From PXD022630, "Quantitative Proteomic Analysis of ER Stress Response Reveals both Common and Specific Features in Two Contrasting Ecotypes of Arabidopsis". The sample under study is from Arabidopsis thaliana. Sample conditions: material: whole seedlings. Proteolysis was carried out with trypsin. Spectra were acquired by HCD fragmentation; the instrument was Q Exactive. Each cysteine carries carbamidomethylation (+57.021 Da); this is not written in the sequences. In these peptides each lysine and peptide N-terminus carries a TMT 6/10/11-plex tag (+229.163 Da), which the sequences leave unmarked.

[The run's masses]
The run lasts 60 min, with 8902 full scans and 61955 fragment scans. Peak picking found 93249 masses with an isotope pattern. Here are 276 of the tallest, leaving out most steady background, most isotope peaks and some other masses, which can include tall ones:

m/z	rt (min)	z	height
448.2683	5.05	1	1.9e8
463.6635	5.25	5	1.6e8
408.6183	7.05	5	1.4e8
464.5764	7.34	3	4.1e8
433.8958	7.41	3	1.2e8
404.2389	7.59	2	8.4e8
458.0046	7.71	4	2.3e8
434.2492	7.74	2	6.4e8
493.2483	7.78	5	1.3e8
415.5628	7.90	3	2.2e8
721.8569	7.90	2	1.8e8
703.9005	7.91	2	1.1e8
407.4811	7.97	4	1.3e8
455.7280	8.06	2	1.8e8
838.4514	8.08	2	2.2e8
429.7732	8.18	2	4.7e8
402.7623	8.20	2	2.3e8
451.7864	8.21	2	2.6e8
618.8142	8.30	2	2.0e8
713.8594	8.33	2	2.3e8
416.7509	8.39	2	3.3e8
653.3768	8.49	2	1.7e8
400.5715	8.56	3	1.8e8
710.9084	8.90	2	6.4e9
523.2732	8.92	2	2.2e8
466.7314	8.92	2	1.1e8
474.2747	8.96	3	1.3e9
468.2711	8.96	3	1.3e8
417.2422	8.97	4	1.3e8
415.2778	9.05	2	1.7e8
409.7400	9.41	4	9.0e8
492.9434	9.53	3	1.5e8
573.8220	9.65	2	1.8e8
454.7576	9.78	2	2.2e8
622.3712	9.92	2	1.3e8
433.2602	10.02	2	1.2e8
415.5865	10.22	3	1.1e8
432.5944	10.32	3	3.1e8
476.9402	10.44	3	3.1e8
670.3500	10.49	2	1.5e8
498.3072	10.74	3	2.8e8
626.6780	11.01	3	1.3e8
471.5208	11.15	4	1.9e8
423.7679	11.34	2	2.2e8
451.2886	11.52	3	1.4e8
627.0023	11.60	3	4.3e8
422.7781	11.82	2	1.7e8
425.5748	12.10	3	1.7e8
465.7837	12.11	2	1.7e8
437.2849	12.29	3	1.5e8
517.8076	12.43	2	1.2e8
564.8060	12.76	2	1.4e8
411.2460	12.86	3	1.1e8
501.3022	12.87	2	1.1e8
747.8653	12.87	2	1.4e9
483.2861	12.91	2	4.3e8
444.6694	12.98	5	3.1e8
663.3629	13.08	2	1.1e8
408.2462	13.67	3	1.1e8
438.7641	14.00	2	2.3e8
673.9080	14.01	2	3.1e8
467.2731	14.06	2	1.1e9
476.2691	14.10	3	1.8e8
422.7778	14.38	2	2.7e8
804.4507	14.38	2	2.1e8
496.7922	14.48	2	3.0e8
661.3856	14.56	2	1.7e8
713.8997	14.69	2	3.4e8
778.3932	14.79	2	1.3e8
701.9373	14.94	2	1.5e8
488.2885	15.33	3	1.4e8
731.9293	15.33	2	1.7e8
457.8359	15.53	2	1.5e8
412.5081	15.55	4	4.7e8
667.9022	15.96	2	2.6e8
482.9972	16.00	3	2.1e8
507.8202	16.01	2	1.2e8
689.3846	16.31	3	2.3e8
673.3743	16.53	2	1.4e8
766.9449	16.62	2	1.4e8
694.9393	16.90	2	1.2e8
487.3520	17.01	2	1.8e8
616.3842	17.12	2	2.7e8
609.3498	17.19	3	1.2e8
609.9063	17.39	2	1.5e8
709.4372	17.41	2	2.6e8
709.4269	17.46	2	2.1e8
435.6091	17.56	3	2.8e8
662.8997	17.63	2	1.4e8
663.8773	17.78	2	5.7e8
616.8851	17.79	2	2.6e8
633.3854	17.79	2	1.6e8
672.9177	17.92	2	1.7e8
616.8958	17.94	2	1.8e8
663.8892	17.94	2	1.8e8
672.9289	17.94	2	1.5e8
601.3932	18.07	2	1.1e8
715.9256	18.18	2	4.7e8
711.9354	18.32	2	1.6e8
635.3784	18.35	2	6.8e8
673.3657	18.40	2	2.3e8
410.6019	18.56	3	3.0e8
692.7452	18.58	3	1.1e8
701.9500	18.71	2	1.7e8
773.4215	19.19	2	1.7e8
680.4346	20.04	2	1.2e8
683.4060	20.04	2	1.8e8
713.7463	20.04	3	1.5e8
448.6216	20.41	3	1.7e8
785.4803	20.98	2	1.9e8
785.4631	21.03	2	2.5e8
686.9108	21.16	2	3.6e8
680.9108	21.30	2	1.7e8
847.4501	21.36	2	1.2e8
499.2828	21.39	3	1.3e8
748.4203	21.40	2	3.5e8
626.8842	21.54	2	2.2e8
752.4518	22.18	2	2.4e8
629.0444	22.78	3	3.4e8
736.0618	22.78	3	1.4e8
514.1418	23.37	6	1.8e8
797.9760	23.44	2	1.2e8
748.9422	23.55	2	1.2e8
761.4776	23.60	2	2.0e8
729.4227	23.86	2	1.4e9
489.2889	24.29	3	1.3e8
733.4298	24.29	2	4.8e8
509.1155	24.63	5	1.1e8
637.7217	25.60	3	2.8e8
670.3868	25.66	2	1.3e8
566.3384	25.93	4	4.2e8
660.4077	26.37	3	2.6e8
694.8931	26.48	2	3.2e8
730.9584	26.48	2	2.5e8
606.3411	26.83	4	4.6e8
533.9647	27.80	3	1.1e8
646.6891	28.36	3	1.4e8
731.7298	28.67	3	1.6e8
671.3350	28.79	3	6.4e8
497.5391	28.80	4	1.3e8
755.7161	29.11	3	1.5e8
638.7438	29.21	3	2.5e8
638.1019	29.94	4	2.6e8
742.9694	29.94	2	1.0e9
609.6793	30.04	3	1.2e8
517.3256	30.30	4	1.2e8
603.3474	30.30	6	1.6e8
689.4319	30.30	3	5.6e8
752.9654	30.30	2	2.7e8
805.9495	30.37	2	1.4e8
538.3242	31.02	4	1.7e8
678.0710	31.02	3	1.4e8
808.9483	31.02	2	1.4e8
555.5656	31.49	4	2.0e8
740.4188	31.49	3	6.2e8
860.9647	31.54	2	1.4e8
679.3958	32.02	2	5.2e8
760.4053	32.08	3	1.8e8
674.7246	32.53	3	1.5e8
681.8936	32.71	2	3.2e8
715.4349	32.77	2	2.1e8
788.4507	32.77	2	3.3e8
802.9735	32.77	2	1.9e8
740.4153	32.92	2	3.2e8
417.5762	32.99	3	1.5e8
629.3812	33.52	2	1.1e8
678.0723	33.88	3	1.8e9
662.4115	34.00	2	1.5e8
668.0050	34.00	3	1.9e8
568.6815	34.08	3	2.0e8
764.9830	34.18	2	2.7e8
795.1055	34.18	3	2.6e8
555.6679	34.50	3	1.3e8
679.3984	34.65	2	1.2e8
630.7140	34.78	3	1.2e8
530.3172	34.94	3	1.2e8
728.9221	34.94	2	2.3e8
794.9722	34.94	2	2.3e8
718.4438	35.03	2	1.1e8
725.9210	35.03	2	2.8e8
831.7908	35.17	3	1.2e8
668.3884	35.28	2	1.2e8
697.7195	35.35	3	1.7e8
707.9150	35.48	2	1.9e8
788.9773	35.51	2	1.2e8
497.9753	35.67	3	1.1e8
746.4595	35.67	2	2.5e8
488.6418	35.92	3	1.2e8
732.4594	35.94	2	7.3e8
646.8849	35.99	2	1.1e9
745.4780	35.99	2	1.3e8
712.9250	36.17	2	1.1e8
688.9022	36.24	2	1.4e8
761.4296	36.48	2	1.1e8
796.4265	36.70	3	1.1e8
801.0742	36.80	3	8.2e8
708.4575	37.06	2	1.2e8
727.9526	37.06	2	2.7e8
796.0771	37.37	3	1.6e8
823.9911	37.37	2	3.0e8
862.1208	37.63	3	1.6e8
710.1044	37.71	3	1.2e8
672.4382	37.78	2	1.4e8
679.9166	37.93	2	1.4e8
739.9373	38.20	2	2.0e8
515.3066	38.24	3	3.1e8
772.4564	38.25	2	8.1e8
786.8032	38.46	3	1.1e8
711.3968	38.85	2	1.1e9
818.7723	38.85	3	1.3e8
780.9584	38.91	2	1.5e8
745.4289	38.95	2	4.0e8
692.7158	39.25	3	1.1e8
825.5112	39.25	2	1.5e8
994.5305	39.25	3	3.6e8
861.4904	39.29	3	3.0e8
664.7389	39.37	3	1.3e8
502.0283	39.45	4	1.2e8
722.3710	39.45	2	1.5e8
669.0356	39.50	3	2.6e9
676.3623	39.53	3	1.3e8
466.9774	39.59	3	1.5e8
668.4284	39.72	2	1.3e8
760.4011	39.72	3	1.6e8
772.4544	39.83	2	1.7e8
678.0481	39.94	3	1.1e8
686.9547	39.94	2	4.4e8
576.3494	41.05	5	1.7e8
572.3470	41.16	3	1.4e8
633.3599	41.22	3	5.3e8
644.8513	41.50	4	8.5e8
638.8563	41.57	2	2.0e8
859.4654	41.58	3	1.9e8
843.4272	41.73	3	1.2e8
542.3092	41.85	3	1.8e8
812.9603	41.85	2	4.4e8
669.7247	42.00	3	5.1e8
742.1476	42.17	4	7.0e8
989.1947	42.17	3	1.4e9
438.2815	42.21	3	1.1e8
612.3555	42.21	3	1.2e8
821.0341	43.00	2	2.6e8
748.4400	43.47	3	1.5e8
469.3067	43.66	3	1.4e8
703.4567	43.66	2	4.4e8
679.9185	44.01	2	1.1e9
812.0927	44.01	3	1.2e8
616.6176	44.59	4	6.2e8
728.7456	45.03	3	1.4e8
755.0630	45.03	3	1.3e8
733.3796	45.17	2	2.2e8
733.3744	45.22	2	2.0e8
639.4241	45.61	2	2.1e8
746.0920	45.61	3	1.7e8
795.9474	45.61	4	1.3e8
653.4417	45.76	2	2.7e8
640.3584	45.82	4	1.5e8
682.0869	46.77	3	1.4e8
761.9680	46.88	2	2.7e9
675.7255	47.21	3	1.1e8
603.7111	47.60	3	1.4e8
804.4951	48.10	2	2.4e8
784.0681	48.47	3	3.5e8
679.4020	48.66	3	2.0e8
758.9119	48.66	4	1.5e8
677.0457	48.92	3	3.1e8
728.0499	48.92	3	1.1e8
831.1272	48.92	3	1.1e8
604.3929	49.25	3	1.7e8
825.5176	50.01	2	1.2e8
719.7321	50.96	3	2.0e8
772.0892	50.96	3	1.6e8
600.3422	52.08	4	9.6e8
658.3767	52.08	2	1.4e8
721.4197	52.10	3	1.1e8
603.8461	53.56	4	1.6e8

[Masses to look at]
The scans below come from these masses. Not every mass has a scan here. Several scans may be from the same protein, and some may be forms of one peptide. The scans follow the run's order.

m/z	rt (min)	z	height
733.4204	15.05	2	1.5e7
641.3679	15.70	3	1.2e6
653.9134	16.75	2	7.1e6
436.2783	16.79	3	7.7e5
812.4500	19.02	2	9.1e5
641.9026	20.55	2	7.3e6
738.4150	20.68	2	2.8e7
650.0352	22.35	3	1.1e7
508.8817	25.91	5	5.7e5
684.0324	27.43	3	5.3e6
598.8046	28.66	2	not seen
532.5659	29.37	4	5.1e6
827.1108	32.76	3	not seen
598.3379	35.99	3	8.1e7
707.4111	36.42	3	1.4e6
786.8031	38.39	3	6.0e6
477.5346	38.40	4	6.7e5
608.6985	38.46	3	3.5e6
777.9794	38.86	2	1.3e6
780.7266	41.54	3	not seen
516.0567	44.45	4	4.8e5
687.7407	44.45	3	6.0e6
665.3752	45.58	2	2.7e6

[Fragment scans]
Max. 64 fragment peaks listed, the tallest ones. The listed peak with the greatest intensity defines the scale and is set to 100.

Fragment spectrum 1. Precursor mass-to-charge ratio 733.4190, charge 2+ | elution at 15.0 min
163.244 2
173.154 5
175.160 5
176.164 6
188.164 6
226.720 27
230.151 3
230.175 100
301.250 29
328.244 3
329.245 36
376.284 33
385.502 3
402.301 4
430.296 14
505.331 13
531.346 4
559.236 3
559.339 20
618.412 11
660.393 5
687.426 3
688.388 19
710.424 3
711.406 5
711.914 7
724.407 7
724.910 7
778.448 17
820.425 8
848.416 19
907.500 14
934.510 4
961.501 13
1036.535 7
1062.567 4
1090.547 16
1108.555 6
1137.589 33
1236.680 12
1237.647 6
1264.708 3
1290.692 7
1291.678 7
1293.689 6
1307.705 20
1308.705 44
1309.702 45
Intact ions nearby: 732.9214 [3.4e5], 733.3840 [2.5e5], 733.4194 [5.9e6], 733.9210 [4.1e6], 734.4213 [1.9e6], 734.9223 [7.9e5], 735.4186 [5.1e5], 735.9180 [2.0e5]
Proposed peptide: VTEECLEK
Conf.: 0.99
Protein: a variant or close relative of Methionine aminopeptidase 1B, chloroplastic (MAP1B, Q9FV52)
Peak identities: 230.175 -> tag ion | 301.250 -> a1 | 329.245 -> b1 | 376.284 -> y1 | 402.301 -> a2 | 430.296 -> b2 | 505.331 -> y2 | 531.346 -> a3 | 559.339 -> b3 | 618.412 -> y3 | 660.393 -> a4 | 688.388 -> b4 | 724.407 -> precursor-H2O(2+) | 724.910 -> precursor-NH3(2+) | 778.448 -> y4 | 820.425 -> a5 | 848.416 -> b5 | 907.500 -> y5 | 961.501 -> b6 | 1036.535 -> y6 | 1062.567 -> a7 | 1090.547 -> b7 | 1137.589 -> y7

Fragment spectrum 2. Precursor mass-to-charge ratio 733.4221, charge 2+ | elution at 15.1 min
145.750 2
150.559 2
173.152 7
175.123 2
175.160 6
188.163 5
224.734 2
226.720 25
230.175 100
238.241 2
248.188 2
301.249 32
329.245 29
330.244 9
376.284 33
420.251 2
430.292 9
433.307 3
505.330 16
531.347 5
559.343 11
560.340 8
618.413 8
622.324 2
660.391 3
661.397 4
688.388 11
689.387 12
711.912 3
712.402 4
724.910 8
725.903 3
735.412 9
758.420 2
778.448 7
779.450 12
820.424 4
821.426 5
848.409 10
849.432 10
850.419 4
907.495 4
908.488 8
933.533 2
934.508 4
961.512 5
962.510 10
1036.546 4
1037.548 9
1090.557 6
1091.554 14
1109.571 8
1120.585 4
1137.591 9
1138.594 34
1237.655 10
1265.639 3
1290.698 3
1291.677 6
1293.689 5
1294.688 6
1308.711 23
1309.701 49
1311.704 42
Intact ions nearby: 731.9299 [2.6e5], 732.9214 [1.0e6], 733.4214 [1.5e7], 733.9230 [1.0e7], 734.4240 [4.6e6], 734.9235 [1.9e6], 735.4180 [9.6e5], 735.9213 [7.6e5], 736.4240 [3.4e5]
The same precursor as scan 1 and at about the same time. Recurring here: that scan's b7, y1, y2, y3, y4, y5, y6 and y7.
Proposed peptide: VTEECLEK
Conf.: 0.90
Protein: a variant or close relative of Methionine aminopeptidase 1B, chloroplastic (MAP1B, Q9FV52)
Peak identities: 230.175 -> tag ion | 301.249 -> a1 | 329.245 -> b1 | 330.244 -> b1 isotope | 376.284 -> y1 | 430.292 -> b2 | 505.330 -> y2 | 531.347 -> a3 | 559.343 -> b3 | 560.340 -> b3 isotope | 618.413 -> y3 | 660.391 -> a4 | 688.388 -> b4 | 724.910 -> precursor-NH3(2+) | 778.448 -> y4 | 820.424 -> a5 | 848.409 -> b5 | 907.495 -> y5 | 961.512 -> b6 | 1036.546 -> y6 | 1090.557 -> b7 | 1120.585 -> y7-NH3 | 1137.591 -> y7

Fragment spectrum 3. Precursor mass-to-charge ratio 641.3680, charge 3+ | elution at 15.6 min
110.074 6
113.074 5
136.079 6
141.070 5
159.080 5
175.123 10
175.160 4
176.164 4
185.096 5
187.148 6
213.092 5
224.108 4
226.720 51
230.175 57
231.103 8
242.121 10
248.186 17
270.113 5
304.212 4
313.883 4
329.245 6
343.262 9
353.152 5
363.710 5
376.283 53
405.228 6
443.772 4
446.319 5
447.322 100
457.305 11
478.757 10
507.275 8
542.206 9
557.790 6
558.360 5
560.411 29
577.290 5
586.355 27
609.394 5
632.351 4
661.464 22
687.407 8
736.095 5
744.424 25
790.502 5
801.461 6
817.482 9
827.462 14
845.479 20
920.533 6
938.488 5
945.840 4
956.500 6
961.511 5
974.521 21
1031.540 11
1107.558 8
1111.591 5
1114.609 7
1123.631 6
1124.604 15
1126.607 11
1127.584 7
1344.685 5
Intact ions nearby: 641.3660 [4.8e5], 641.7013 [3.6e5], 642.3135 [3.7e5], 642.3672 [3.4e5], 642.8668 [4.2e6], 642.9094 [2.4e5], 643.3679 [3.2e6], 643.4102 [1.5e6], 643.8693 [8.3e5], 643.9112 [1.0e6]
Proposed peptide: VGAETGTEGTETIAK
Conf.: 0.99
Protein: Transmembrane protein (AN1_LOCUS21143, A0A654FY31)
Peak identities: 141.070 -> internal-TG-H2O | 159.080 -> internal-TG | 213.092 -> internal-ET-H2O | 230.175 -> tag ion | 231.103 -> internal-ET | 329.245 -> b1 | 376.283 -> y1 | 447.322 -> y2 | 457.305 -> b3 | 558.360 -> a4 | 560.411 -> y3 | 586.355 -> b4 | 661.464 -> y4 | 687.407 -> b5 | 744.424 -> b6 | 790.502 -> y5 | 817.482 -> a7 | 827.462 -> b7-H2O | 845.479 -> b7 | 956.500 -> b8-H2O | 974.521 -> b8 | 1031.540 -> b9 | 1344.685 -> b12-H2O

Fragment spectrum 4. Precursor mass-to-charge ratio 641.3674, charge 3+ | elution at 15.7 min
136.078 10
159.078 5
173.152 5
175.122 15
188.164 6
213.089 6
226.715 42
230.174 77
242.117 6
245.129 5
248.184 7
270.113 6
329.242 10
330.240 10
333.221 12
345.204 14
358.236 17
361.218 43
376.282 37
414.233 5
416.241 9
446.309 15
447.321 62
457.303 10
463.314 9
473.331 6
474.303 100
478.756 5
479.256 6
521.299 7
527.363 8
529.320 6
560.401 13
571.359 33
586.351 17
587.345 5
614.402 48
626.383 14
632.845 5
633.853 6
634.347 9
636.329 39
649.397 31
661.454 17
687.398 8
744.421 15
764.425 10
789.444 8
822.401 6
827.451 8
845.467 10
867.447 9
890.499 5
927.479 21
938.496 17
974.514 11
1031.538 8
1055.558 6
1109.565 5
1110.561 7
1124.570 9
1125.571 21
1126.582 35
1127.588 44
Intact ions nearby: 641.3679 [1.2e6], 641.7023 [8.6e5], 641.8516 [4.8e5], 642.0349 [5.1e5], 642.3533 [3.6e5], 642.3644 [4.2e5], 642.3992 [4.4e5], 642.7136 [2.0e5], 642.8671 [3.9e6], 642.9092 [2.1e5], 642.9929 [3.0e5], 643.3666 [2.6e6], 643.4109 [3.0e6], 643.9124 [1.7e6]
Same precursor as scan 3 and at about the same time. Shared peaks include scan 3's b6, b7, b8, b9, y1, y2, y3 and y4.
Proposed peptide: VGAETGTEGTETIAK
Conf.: 0.99
Protein: Transmembrane protein (AN1_LOCUS21143, A0A654FY31)
Peak identities: 230.174 -> tag ion | 329.242 -> b1 | 376.282 -> y1 | 447.321 -> y2 | 457.303 -> b3 | 560.401 -> y3 | 586.351 -> b4 | 587.345 -> b4 isotope | 661.454 -> y4 | 687.398 -> b5 | 744.421 -> b6 | 827.451 -> b7-H2O | 845.467 -> b7 | 974.514 -> b8 | 1031.538 -> b9

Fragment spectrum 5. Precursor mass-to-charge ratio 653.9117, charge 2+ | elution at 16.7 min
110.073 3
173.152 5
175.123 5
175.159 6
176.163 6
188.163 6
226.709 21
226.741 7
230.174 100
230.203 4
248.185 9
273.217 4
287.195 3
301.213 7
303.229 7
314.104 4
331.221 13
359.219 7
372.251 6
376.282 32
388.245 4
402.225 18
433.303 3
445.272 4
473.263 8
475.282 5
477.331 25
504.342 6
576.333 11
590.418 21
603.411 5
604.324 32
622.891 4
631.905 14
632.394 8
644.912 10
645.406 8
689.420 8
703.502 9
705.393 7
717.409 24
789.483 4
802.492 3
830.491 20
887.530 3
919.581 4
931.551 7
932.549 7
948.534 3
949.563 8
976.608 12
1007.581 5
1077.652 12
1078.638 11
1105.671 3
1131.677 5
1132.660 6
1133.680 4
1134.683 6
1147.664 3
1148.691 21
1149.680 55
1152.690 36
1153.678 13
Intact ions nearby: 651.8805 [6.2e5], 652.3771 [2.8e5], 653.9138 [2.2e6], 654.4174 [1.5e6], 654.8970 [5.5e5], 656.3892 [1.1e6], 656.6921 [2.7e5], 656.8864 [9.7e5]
Proposed peptide: TGSEILTK
Conf.: 0.99
Protein: Methionine aminopeptidase 1B, chloroplastic (MAP1B, Q9FV52)
Peak identities: 230.174 -> tag ion | 303.229 -> a1 | 331.221 -> b1 | 376.282 -> y1 | 388.245 -> b2 | 475.282 -> b3 | 477.331 -> y2 | 576.333 -> a4 | 590.418 -> y3 | 604.324 -> b4 | 644.912 -> precursor-H2O(2+) | 645.406 -> precursor-NH3(2+) | 689.420 -> a5 | 703.502 -> y4 | 717.409 -> b5 | 802.492 -> a6 | 830.491 -> b6 | 919.581 -> y6 | 931.551 -> b7 | 932.549 -> b7 isotope | 976.608 -> y7

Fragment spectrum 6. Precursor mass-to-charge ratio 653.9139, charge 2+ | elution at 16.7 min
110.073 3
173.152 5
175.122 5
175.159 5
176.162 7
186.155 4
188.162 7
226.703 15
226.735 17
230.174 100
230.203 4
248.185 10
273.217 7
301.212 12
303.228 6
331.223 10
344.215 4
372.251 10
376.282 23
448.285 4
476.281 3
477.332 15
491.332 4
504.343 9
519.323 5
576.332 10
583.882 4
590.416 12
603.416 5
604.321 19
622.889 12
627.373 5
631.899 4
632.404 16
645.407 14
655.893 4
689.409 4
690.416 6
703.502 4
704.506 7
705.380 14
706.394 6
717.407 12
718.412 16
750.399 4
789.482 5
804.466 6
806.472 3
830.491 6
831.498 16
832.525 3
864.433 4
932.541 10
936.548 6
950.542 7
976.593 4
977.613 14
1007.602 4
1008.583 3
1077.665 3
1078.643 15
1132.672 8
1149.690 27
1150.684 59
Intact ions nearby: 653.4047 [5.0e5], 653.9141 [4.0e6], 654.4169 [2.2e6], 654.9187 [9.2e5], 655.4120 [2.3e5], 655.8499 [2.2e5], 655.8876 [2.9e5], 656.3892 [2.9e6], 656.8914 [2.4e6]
The same precursor as scan 5 and at about the same time. The peaks in common include that scan's b4, b5, b6, y1, y2, y3, y4 and y7.
Proposed peptide: TGSEILTK
Conf.: 0.99
Protein: Methionine aminopeptidase 1B, chloroplastic (MAP1B, Q9FV52)
Peak identities: 230.174 -> tag ion | 303.228 -> a1 | 331.223 -> b1 | 376.282 -> y1 | 477.332 -> y2 | 576.332 -> a4 | 590.416 -> y3 | 604.321 -> b4 | 645.407 -> precursor-NH3(2+) | 689.409 -> a5 | 703.502 -> y4 | 717.407 -> b5 | 830.491 -> b6 | 976.593 -> y7

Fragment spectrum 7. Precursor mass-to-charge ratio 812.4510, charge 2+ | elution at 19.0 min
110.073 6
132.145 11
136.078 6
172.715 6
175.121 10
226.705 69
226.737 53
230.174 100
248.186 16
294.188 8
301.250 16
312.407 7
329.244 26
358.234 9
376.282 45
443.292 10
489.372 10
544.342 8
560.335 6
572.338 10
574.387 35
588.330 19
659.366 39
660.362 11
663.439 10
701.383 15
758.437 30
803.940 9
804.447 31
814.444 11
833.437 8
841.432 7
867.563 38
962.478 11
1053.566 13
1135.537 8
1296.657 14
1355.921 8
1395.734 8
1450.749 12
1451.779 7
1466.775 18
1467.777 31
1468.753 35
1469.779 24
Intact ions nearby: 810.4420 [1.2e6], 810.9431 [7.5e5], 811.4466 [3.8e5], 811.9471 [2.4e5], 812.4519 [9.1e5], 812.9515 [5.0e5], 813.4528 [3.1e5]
Proposed peptide: VNEEMESSLK
Conf.: 0.99
Protein: Phenolic glucoside malonyltransferase 1 (PMAT1, Q940Z5)
Peak identities: 230.174 -> tag ion | 301.250 -> a1 | 329.244 -> b1 | 376.282 -> y1 | 443.292 -> b2 | 489.372 -> y2 | 544.342 -> a3 | 572.338 -> b3 | 663.439 -> y4 | 701.383 -> b4 | 803.940 -> precursor-NH3(2+) | 1135.537 -> b8

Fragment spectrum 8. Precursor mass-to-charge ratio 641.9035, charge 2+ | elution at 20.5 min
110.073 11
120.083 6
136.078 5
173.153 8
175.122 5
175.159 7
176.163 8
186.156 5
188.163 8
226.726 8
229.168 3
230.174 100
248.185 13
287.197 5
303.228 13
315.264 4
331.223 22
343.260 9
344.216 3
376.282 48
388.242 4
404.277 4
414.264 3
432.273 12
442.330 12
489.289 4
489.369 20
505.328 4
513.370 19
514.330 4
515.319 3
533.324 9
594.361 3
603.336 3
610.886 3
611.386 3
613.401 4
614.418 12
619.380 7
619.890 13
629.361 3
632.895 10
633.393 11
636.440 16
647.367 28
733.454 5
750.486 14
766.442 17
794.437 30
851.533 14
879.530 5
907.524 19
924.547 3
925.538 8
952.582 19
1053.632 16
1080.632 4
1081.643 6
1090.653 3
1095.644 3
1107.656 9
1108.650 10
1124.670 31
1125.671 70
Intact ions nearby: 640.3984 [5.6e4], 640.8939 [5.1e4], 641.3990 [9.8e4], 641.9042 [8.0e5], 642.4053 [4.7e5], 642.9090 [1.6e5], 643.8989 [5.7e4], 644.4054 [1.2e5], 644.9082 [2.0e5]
Proposed peptide: TTTNFLK
Conf.: 0.99
Protein: Phenolic glucoside malonyltransferase 1 (PMAT1, Q940Z5)
Peak identities: 120.083 -> imm(F) | 230.174 -> tag ion | 303.228 -> a1 | 331.223 -> b1 | 376.282 -> y1 | 404.277 -> a2 | 414.264 -> b2-H2O | 432.273 -> b2 | 489.369 -> y2 | 505.328 -> a3 | 533.324 -> b3 | 619.380 -> a4 | 629.361 -> b4-H2O | 632.895 -> precursor-H2O(2+) | 633.393 -> precursor-NH3(2+) | 636.440 -> y3 | 647.367 -> b4 | 733.454 -> y4-NH3 | 750.486 -> y4 | 766.442 -> a5 | 794.437 -> b5 | 851.533 -> y5 | 879.530 -> a6 | 907.524 -> b6 | 952.582 -> y6

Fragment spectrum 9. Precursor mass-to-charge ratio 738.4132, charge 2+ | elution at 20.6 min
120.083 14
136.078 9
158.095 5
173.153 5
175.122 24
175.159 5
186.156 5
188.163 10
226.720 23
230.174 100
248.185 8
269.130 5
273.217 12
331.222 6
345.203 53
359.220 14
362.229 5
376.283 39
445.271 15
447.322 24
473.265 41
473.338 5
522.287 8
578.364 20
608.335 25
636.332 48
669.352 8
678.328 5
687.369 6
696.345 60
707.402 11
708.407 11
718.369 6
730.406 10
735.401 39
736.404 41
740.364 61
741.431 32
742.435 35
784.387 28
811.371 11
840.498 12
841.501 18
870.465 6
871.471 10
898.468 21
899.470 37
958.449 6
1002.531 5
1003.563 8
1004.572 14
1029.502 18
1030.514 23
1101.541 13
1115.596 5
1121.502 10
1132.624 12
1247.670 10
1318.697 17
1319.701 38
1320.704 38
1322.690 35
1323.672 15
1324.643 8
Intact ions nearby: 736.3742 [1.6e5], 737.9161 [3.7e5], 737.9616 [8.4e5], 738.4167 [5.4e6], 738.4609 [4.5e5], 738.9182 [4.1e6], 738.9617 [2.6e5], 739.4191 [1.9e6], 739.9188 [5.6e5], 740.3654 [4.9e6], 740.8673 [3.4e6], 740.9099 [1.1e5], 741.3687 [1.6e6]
Proposed peptide: DQYVYMAK
Conf.: 0.99
Protein: 14-3-3-like protein G-BOX factor 14 kappa (GRF8, P48348) (or a close relative)
Peak identities: 136.078 -> imm(Y) | 230.174 -> tag ion | 345.203 -> b1 | 376.283 -> y1 | 445.271 -> a2 | 447.322 -> y2 | 473.265 -> b2 | 578.364 -> y3 | 608.335 -> a3 | 636.332 -> b3 | 707.402 -> a4 | 718.369 -> b4-NH3 | 735.401 -> b4 | 741.431 -> y4 | 840.498 -> y5 | 870.465 -> a5 | 898.468 -> b5 | 1003.563 -> y6 | 1029.502 -> b6 | 1030.514 -> b6 isotope

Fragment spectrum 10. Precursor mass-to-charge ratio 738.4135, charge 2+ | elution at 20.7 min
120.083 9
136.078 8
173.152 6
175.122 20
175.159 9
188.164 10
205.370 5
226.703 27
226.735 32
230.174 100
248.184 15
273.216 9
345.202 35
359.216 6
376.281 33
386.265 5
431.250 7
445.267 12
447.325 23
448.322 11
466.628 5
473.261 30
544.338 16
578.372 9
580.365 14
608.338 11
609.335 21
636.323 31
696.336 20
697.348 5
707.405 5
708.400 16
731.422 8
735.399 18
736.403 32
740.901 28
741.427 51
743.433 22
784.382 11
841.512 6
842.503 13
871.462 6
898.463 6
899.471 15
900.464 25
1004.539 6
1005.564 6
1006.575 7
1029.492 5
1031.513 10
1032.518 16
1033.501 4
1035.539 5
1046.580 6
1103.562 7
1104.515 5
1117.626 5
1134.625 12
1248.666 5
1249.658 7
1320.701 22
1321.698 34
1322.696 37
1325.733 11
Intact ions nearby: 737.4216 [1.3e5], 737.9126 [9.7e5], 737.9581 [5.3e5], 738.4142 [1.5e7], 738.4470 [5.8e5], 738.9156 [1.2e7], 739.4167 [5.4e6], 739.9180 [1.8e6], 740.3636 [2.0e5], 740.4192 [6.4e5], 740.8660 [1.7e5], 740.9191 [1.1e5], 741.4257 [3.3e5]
Same precursor as scan 9 and at about the same time. Recurring here: scan 9's b2, b3, b4, b5, b6, y1, y2 and y4.
Proposed peptide: DQYVYMAK
Conf.: 0.99
Protein: 14-3-3-like protein G-BOX factor 14 kappa (GRF8, P48348) (or a close relative)
Peak identities: 136.078 -> imm(Y) | 230.174 -> tag ion | 345.202 -> b1 | 376.281 -> y1 | 445.267 -> a2 | 447.325 -> y2 | 448.322 -> y2 isotope | 473.261 -> b2 | 608.338 -> a3 | 636.323 -> b3 | 707.405 -> a4 | 735.399 -> b4 | 741.427 -> y4 | 898.463 -> b5 | 1029.492 -> b6

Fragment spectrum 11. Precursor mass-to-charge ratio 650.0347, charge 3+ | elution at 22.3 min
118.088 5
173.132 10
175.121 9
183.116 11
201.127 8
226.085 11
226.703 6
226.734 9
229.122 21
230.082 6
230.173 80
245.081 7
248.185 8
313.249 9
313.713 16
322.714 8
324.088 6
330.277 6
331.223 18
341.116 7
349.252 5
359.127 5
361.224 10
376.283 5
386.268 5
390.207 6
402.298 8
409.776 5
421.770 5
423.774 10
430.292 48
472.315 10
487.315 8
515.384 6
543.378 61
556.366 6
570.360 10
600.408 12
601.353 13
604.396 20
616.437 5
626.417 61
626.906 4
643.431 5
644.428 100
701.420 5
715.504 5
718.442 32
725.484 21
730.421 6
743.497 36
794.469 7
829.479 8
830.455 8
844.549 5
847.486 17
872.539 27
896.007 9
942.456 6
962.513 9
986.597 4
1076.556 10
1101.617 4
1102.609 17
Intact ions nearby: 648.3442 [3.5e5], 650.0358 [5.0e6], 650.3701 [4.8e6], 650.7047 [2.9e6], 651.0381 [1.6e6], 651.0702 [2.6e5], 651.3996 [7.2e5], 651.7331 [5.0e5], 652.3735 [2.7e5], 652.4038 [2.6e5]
Proposed peptide: TVITVENDENKEV
Conf.: 0.99
Protein: hypothetical protein (AXX17_At5g47010, A0A178UKU8)
Peak identities: 118.088 -> y1 | 173.132 -> internal-TV-CO | 183.116 -> internal-TV-H2O | 201.127 -> internal-TV | 229.122 -> y2-H2O | 230.082 -> internal-ND | 230.173 -> tag ion | 245.081 -> internal-DE | 331.223 -> b1 | 341.116 -> internal-END-H2O | 359.127 -> internal-END | 402.298 -> a2 | 430.292 -> b2 | 472.315 -> internal-NK | 487.315 -> internal-KE | 515.384 -> a3 | 543.378 -> b3 | 601.353 -> internal-ENK | 604.396 -> y3 | 616.437 -> a4 | 626.417 -> b4-H2O | 644.428 -> b4 | 701.420 -> y4-NH3 | 715.504 -> a5 | 718.442 -> y4 | 725.484 -> b5-H2O | 743.497 -> b5 | 829.479 -> y5-H2O | 830.455 -> y5-NH3 | 844.549 -> a6 | 847.486 -> y5 | 872.539 -> b6 | 962.513 -> y6 | 1076.556 -> y7 | 1101.617 -> b8

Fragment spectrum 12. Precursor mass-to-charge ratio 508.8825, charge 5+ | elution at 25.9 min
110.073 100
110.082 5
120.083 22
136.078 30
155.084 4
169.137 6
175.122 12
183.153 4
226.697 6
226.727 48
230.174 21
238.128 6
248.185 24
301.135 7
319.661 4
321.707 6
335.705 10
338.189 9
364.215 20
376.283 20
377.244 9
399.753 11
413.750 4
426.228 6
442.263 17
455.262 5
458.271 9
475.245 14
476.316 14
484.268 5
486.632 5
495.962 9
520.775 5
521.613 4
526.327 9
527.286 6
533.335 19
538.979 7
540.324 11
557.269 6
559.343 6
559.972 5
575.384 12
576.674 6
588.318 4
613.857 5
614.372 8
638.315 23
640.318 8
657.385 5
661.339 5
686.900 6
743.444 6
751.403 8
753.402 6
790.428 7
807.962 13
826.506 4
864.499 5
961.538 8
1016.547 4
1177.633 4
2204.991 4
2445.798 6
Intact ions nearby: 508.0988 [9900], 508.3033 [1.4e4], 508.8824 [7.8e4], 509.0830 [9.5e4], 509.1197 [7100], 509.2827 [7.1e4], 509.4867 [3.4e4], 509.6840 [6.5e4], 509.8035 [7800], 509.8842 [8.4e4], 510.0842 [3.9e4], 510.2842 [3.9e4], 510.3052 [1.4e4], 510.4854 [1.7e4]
Proposed peptide: FVGHGVGPVFHSEPLIYHYR
Conf.: 0.99
Protein: Methionine aminopeptidase 1B, chloroplastic (MAP1B, Q9FV52)
Peak identities: 110.073 -> imm(H) | 120.083 -> imm(F) | 136.078 -> imm(Y) | 155.084 -> internal-GP | 175.122 -> y1 | 230.174 -> tag ion | 238.128 -> y3(2+) | 301.135 -> internal-YH | 319.661 -> y4(2+) | 335.705 -> b4(2+) | 338.189 -> y2 | 364.215 -> b5(2+) | 377.244 -> b1 | 413.750 -> b6(2+) | 442.263 -> b7(2+) | 455.262 -> b11(3+) | 475.245 -> y3 | 476.316 -> b2 | 484.268 -> b12(3+) | 527.286 -> b13(3+) | 533.335 -> b3 | 540.324 -> b9(2+) | 613.857 -> b10(2+) | 638.315 -> y4 | 751.403 -> y5 | 790.428 -> b13(2+) | 826.506 -> b6 | 864.499 -> y6 | 961.538 -> y7 | 1177.633 -> y9

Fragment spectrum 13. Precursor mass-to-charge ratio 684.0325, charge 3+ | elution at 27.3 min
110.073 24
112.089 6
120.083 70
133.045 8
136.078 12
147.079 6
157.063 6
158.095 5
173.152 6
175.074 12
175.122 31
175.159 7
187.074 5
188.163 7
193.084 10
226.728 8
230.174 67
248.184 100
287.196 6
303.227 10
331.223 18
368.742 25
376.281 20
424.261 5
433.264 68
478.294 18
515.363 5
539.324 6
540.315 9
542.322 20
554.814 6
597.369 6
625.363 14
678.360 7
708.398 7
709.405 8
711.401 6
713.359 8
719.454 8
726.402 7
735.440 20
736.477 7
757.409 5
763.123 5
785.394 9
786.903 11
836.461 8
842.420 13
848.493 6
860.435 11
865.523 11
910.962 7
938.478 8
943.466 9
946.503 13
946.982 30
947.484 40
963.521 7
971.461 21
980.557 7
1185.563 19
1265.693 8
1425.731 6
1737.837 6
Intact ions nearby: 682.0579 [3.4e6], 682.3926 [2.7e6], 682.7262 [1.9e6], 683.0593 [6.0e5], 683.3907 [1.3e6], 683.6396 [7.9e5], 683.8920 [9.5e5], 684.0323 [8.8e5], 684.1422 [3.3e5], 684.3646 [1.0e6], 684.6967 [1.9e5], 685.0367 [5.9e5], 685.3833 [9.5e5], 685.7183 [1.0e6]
Proposed peptide: TFFCGEVDEGFKR
Conf.: 0.99
Protein: Methionine aminopeptidase 1B, chloroplastic (MAP1B, Q9FV52)
Peak identities: 112.089 -> imm(R-NH3) | 120.083 -> imm(F) | 133.045 -> imm(C(cam)) | 158.095 -> y1-NH3 | 175.122 -> y1 | 187.074 -> internal-GE | 230.174 -> tag ion | 303.227 -> a1 | 331.223 -> b1 | 368.742 -> y4(2+) | 424.261 -> y5-H2O(2+) | 433.264 -> y5(2+) | 478.294 -> b2 | 515.363 -> y2-NH3 | 540.315 -> y7(2+) | 597.369 -> a3 | 625.363 -> b3 | 678.360 -> precursor-NH3(3+) | 713.359 -> y10(2+) | 719.454 -> y4-NH3 | 736.477 -> y4 | 757.409 -> a4 | 785.394 -> b4 | 786.903 -> y11(2+) | 842.420 -> b5 | 848.493 -> y5-NH3 | 860.435 -> y12(2+) | 865.523 -> y5 | 938.478 -> b12(2+) | 943.466 -> a6 | 963.521 -> y6-NH3 | 971.461 -> b6 | 980.557 -> y6 | 1185.563 -> b8 | 1265.693 -> y9 | 1425.731 -> y10

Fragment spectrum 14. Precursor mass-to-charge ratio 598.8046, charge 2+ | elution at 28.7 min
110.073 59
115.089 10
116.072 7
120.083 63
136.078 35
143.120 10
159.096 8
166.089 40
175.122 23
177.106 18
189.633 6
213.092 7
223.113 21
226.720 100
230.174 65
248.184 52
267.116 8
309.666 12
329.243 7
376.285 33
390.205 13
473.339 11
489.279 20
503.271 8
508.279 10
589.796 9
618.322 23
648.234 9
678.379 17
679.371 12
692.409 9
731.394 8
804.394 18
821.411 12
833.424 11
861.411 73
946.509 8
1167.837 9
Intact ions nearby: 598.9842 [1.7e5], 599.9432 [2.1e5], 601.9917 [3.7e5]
Proposed peptide: CVEEGGIGF
Conf.: 0.99
Protein: Anthranilate phosphoribosyltransferase, chloroplastic (PAT1, Q02166)
Peak identities: 120.083 -> imm(F) | 166.089 -> y1 | 223.113 -> y2 | 230.174 -> tag ion | 390.205 -> b1 | 489.279 -> b2 | 589.796 -> precursor-H2O(2+) | 618.322 -> b3 | 804.394 -> b5 | 833.424 -> a6 | 861.411 -> b6

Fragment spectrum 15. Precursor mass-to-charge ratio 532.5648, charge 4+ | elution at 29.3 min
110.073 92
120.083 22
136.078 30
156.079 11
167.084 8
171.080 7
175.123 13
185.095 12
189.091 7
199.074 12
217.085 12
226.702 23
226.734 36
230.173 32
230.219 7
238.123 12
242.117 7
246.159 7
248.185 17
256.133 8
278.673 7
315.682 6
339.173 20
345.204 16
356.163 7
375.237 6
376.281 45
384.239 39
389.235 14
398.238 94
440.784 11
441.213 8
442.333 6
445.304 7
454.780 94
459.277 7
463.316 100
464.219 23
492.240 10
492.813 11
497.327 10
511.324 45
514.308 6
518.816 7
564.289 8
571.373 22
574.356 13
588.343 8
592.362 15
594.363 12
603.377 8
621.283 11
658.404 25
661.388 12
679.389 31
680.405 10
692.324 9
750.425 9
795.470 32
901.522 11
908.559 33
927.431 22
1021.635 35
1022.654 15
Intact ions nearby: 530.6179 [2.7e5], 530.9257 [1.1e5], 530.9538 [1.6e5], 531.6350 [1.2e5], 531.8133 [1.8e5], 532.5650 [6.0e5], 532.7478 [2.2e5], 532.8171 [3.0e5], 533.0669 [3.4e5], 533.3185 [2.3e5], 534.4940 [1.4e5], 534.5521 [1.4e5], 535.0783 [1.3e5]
Proposed peptide: LLDSHLIPSATASESK
Conf.: 0.99
Protein: 14-3-3-like protein G-BOX factor 14 kappa (GRF8, P48348)
Peak identities: 110.073 -> imm(H) | 167.084 -> internal-PS-H2O | 185.095 -> internal-PS | 189.091 -> internal-SE-CO | 199.074 -> internal-SE-H2O | 217.085 -> internal-SE | 230.173 -> tag ion | 238.123 -> internal-PSA-H2O | 256.133 -> internal-PSA | 376.281 -> y1 | 389.235 -> b5-H2O(2+) | 398.238 -> b5(2+) | 445.304 -> y2-H2O | 454.780 -> b6(2+) | 463.316 -> y2 | 511.324 -> b7(2+) | 571.373 -> b3 | 574.356 -> y3-H2O | 592.362 -> y3 | 594.363 -> b9-H2O(2+) | 603.377 -> b9(2+) | 658.404 -> b4 | 661.388 -> y4-H2O | 679.389 -> y4 | 680.405 -> b11-H2O(2+) | 750.425 -> y5 | 795.470 -> b5 | 908.559 -> b6 | 1021.635 -> b7 | 1022.654 -> b7 isotope

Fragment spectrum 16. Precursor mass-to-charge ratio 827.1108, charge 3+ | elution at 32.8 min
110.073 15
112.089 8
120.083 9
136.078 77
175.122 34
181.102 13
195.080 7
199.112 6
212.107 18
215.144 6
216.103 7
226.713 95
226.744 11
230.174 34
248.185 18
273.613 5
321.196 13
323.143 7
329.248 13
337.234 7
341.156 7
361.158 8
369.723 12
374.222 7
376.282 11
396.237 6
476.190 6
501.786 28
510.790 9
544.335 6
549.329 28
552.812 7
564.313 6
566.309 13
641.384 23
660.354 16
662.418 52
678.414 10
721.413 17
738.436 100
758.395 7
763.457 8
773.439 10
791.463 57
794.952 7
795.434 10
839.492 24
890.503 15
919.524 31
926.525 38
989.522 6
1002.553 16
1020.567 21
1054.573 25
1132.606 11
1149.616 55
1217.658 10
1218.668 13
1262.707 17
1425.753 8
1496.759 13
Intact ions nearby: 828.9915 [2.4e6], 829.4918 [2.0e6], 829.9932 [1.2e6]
Proposed peptide: VGYLEQTEIYQSTPPGLQAR
Conf.: 0.99
Protein: U4/U6 small nuclear ribonucleoprotein Prp31 homolog (PRP31, Q8RXN6)
Peak identities: 112.089 -> imm(R-NH3) | 136.078 -> imm(Y) | 175.122 -> y1 | 181.102 -> internal-TP-H2O | 199.112 -> internal-TP | 216.103 -> internal-QS | 230.174 -> tag ion | 321.196 -> y6(2+) | 329.248 -> b1 | 369.723 -> y7(2+) | 374.222 -> y3 | 396.237 -> internal-PGLQ | 544.335 -> y5 | 549.329 -> b3 | 641.384 -> y6 | 662.418 -> b4 | 721.413 -> y7-NH3 | 738.436 -> y7 | 773.439 -> b5-H2O | 791.463 -> b5 | 839.492 -> y8 | 919.524 -> b6 | 926.525 -> y9 | 1002.553 -> b7-H2O | 1020.567 -> b7 | 1054.573 -> y10 | 1132.606 -> b8-NH3 | 1149.616 -> b8 | 1217.658 -> y11 | 1218.668 -> y11 isotope | 1262.707 -> b9 | 1425.753 -> b10

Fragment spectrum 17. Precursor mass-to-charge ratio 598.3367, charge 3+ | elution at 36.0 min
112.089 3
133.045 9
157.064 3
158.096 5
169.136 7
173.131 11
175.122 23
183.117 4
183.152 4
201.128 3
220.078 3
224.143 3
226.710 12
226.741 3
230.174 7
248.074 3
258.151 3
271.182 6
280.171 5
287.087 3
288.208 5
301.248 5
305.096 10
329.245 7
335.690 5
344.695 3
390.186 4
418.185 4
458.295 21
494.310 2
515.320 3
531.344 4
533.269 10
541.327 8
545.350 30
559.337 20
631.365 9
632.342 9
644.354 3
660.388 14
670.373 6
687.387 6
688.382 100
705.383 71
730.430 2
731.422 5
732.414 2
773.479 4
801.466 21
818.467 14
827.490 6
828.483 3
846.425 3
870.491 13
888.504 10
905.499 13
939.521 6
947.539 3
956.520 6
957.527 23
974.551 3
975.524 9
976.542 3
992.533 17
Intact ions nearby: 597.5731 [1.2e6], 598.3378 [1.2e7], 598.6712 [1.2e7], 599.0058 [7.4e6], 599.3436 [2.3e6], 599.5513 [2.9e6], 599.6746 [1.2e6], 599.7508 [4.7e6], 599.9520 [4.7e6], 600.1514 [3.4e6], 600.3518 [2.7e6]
Proposed peptide: VETELSSICSGILR
Conf.: 0.99
Protein: 14-3-3-like protein G-BOX factor 14 kappa (GRF8, P48348)
Peak identities: 112.089 -> imm(R-NH3) | 133.045 -> imm(C(cam)) | 158.096 -> y1-NH3 | 173.131 -> internal-LS-CO | 175.122 -> y1 | 183.117 -> internal-LS-H2O | 201.128 -> internal-LS | 220.078 -> internal-CS-CO | 230.174 -> tag ion | 248.074 -> internal-CS | 258.151 -> internal-SGI | 271.182 -> y2-NH3 | 287.087 -> internal-CSG-H2O | 288.208 -> y2 | 301.248 -> a1 | 305.096 -> internal-CSG | 329.245 -> b1 | 418.185 -> internal-ICSG | 458.295 -> b2 | 531.344 -> a3 | 541.327 -> b3-H2O | 545.350 -> y5 | 559.337 -> b3 | 660.388 -> a4 | 670.373 -> b4-H2O | 688.382 -> b4 | 705.383 -> y6 | 773.479 -> a5 | 801.466 -> b5 | 818.467 -> y7 | 870.491 -> b6-H2O | 888.504 -> b6 | 905.499 -> y8 | 947.539 -> a7 | 957.527 -> b7-H2O | 975.524 -> b7 | 976.542 -> b7 isotope | 992.533 -> y9

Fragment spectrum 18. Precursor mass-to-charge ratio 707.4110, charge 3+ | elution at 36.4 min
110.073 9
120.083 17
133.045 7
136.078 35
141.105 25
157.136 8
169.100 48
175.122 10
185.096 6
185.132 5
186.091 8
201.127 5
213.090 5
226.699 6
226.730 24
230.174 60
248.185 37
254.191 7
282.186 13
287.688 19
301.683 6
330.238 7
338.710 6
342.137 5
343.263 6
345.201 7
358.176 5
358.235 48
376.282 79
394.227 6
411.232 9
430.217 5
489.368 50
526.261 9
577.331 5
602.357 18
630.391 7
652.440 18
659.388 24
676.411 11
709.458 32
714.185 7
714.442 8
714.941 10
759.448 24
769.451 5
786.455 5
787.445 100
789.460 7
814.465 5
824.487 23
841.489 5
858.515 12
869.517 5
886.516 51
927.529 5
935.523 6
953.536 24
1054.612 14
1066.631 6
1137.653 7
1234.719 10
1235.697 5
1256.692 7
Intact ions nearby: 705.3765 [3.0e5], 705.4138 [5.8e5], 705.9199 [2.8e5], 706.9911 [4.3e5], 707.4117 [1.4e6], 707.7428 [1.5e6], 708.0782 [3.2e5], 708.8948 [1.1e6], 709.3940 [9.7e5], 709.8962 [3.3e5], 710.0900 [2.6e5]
Proposed peptide: QPFGQVPAIEDGYLK
Conf.: 0.99
Protein: Glutathione S-transferase F11 (GSTF11, Q96324)
Peak identities: 120.083 -> imm(F) | 136.078 -> imm(Y) | 141.105 -> internal-PA-CO | 157.136 -> internal-AI-CO | 169.100 -> internal-PA | 185.132 -> internal-AI | 186.091 -> internal-GQ | 230.174 -> tag ion | 282.186 -> internal-PAI | 330.238 -> a1 | 358.235 -> b1 | 376.282 -> y1 | 411.232 -> internal-PAIE | 430.217 -> internal-PFGQ | 489.368 -> y2 | 526.261 -> internal-PAIED | 602.357 -> b3 | 652.440 -> y3 | 659.388 -> b4 | 709.458 -> y4 | 759.448 -> a5 | 787.445 -> b5 | 824.487 -> y5 | 858.515 -> a6 | 886.516 -> b6 | 935.523 -> y6-H2O | 953.536 -> y6 | 1054.612 -> b8 | 1066.631 -> y7 | 1137.653 -> y8 | 1234.719 -> y9

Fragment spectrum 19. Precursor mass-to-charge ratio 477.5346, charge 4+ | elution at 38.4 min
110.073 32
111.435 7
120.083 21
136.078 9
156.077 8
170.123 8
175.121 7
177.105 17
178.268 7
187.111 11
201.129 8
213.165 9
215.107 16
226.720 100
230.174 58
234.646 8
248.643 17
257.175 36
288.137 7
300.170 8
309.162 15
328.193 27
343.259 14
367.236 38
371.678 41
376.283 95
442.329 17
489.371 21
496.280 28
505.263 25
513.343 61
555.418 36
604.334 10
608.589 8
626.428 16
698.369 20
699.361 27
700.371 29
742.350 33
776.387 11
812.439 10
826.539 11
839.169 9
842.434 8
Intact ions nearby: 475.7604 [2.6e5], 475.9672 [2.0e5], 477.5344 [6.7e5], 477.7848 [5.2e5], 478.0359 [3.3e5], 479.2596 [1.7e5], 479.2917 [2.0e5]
Proposed peptide: HEMDVLVDLLHK
Conf.: 0.99
Protein: Phenolic glucoside malonyltransferase 1 (PMAT1, Q940Z5)
Peak identities: 110.073 -> imm(H) | 230.174 -> tag ion | 248.643 -> b2(2+) | 257.175 -> y2(2+) | 328.193 -> internal-DVL | 367.236 -> b1 | 371.678 -> b4(2+) | 376.283 -> y1 | 496.280 -> b2 | 513.343 -> y2 | 626.428 -> y3 | 742.350 -> b4

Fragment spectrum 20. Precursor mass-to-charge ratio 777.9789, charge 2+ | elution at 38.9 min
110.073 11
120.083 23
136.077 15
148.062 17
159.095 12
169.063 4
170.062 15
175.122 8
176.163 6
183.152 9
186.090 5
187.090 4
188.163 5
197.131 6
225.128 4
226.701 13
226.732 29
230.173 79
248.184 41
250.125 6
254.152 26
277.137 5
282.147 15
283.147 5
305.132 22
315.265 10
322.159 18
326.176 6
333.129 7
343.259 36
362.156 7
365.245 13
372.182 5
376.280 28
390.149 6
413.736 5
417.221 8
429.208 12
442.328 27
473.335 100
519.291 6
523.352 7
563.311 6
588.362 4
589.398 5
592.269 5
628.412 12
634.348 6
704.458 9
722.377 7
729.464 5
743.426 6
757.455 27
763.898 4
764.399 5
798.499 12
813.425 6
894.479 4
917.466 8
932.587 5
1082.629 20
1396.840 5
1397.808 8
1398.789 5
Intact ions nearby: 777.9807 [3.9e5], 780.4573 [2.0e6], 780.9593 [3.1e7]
Proposed peptide: LVWEPLDPK
Conf.: 0.99
Protein: Phenolic glucoside malonyltransferase 1 (PMAT1, Q940Z5)
Peak identities: 159.095 -> imm(W) | 230.173 -> tag ion | 315.265 -> a1 | 326.176 -> internal-PLD | 343.259 -> b1 | 376.280 -> y1 | 442.328 -> b2 | 473.335 -> y2 | 588.362 -> y3 | 628.412 -> b3 | 729.464 -> a4 | 757.455 -> b4 | 798.499 -> y5 | 1082.629 -> b7

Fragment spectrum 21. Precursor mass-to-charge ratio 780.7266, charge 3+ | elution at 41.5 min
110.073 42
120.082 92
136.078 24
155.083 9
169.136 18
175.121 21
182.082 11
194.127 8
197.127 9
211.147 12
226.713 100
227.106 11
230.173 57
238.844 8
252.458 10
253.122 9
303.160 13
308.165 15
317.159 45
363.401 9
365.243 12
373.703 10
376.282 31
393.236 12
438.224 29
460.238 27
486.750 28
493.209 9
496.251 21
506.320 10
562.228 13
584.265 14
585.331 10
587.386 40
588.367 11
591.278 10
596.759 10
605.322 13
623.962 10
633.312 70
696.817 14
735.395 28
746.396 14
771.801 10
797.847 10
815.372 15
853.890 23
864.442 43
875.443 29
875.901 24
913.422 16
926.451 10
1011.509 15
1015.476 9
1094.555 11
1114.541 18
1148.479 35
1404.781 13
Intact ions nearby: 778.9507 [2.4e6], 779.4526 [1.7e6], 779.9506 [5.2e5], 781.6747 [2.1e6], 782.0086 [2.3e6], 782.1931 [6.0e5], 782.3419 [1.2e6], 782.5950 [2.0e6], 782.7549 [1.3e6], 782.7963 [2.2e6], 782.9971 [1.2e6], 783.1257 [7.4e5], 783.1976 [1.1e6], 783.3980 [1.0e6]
Proposed peptide: YLGGDEFTLADLSHMPGMR at M+1
Conf.: 0.99
Protein: Glutathione S-transferase F11 (GSTF11, Q96324)
Peak identities: 110.073 -> imm(H) | 120.082 -> imm(F) | 136.078 -> imm(Y) | 175.121 -> y1 | 230.173 -> tag ion | 365.243 -> a1 | 393.236 -> b1 | 460.238 -> y4 | 506.320 -> b2 | 591.278 -> y5 | 735.395 -> b5 | 815.372 -> y7 | 864.442 -> b6 | 1011.509 -> b7 | 1094.555 -> b8-H2O | 1114.541 -> y10

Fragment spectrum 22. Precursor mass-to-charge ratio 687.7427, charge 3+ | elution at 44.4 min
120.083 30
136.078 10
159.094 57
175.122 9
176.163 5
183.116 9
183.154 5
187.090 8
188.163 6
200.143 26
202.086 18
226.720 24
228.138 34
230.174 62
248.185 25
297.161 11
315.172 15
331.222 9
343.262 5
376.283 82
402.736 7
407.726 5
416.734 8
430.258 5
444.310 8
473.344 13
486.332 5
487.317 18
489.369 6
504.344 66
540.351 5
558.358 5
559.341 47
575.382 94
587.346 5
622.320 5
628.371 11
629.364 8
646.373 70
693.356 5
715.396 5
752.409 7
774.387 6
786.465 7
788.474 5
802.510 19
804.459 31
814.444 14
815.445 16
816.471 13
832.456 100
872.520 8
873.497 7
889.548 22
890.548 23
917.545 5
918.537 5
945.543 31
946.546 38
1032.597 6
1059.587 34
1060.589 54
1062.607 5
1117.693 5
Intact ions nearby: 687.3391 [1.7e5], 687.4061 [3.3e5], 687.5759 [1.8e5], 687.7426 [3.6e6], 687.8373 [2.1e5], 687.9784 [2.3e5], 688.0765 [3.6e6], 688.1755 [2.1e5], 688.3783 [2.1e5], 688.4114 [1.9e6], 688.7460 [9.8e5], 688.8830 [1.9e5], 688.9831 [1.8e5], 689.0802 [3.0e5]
Proposed peptide: TLDSWINISNLAQK
Conf.: 0.99
Protein: Anthranilate phosphoribosyltransferase, chloroplastic (PAT1, Q02166)
Peak identities: 159.094 -> imm(W) | 200.143 -> internal-IN-CO | 202.086 -> internal-SN | 228.138 -> internal-IN | 230.174 -> tag ion | 297.161 -> internal-NIS-H2O | 315.172 -> internal-NIS | 331.222 -> b1 | 376.283 -> y1 | 444.310 -> b2 | 486.332 -> y2-H2O | 487.317 -> y2-NH3 | 504.344 -> y2 | 558.358 -> y3-NH3 | 559.341 -> b3 | 575.382 -> y3 | 646.373 -> b4 | 802.510 -> y5 | 804.459 -> a5 | 814.444 -> b5-H2O | 832.456 -> b5 | 872.520 -> y6-NH3 | 889.548 -> y6 | 890.548 -> y6 isotope | 917.545 -> a6 | 918.537 -> a6 isotope | 945.543 -> b6 | 1059.587 -> b7

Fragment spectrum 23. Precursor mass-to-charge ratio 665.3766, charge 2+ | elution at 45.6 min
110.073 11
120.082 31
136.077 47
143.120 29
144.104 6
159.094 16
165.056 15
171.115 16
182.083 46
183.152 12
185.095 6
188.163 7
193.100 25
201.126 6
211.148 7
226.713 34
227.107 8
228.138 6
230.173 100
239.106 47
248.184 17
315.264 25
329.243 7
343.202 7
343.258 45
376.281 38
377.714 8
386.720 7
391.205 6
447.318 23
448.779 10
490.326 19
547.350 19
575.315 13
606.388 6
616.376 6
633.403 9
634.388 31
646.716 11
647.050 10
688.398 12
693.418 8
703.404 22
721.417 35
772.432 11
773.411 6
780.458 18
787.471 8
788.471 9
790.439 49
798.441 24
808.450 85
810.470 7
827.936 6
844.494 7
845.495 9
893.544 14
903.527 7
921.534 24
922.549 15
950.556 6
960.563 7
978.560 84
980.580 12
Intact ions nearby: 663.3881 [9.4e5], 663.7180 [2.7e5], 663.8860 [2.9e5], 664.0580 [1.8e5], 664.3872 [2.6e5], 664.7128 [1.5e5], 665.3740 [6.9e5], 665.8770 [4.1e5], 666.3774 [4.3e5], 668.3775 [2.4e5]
Proposed peptide: LFGSSSLGLGY
Conf.: 0.99
Protein: Dicarboxylate transporter 1, chloroplastic (DIT1, Q9LXV3)
Peak identities: 120.082 -> imm(F) | 136.077 -> imm(Y) | 143.120 -> internal-LG-CO | 171.115 -> internal-LG | 182.083 -> y1 | 201.126 -> internal-SL | 228.138 -> internal-GLG | 230.173 -> tag ion | 239.106 -> y2 | 315.264 -> a1 | 343.258 -> b1 | 391.205 -> y4-H2O | 490.326 -> b2 | 547.350 -> b3 | 606.388 -> a4 | 616.376 -> b4-H2O | 634.388 -> b4 | 693.418 -> a5 | 703.404 -> b5-H2O | 721.417 -> b5 | 780.458 -> a6 | 790.439 -> b6-H2O | 808.450 -> b6 | 893.544 -> a7 | 903.527 -> b7-H2O | 921.534 -> b7 | 922.549 -> b7 isotope | 950.556 -> a8 | 978.560 -> b8

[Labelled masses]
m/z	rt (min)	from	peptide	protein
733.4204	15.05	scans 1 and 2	VTEECLEK	a variant or close relative of MAP1B
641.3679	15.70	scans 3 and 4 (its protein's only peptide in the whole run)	VGAETGTEGTETIAK	Transmembrane protein (A0A654FY31) (rests on one peptide)
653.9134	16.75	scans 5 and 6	TGSEILTK	MAP1B
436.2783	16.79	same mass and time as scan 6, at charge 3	TGSEILTK	MAP1B
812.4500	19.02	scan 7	VNEEMESSLK	PMAT1
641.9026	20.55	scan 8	TTTNFLK	PMAT1
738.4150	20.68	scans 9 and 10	DQYVYMAK	GRF8 (or a close relative)
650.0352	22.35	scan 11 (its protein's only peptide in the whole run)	TVITVENDENKEV	hypothetical protein (A0A178UKU8) (rests on one peptide)
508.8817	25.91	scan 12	FVGHGVGPVFHSEPLIYHYR	MAP1B
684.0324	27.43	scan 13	TFFCGEVDEGFKR	MAP1B
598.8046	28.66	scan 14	CVEEGGIGF	PAT1
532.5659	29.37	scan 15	LLDSHLIPSATASESK	GRF8
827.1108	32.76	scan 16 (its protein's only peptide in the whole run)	VGYLEQTEIYQSTPPGLQAR	PRP31 (rests on one peptide)
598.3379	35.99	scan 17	VETELSSICSGILR	GRF8
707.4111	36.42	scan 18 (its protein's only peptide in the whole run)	QPFGQVPAIEDGYLK	GSTF11 (rests on one peptide)
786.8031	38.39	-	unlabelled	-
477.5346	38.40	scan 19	HEMDVLVDLLHK	PMAT1
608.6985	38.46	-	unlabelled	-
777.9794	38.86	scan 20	LVWEPLDPK	PMAT1
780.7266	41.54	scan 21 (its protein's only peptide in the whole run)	YLGGDEFTLADLSHMPGMR at M+1	GSTF11 (rests on one peptide)
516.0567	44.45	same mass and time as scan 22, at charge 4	TLDSWINISNLAQK	PAT1
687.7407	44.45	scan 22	TLDSWINISNLAQK	PAT1
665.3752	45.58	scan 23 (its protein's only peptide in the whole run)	LFGSSSLGLGY	DIT1 (rests on one peptide)

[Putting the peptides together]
- Scans 1, 2, 5, 6, 12 and 13: 4 peptides of Methionine aminopeptidase 1B, chloroplastic (MAP1B, Q9FV52) or of its close relatives.
- Scans 7, 8, 19 and 20: 4 peptides of Phenolic glucoside malonyltransferase 1 (PMAT1, Q940Z5). These scans cover residues 2-11, 88-96, 176-182 and 454-465 of its 469 residues.
- Scans 9, 10, 15 and 17: 3 peptides of 14-3-3-like protein G-BOX factor 14 kappa (GRF8, P48348). These scans cover residues 8-15 and 95-124 of its 248 residues. 1 of the peptides could also come from a close relative.
- Scans 14 and 22: 2 peptides of Anthranilate phosphoribosyltransferase, chloroplastic (PAT1, Q02166). These scans cover residues 245-253 and 429-442 of its 444 residues.
- Scans 18 and 21: 2 peptides of Glutathione S-transferase F11 (GSTF11, Q96324). These scans cover residues 49-63 and 156-174 of its 214 residues.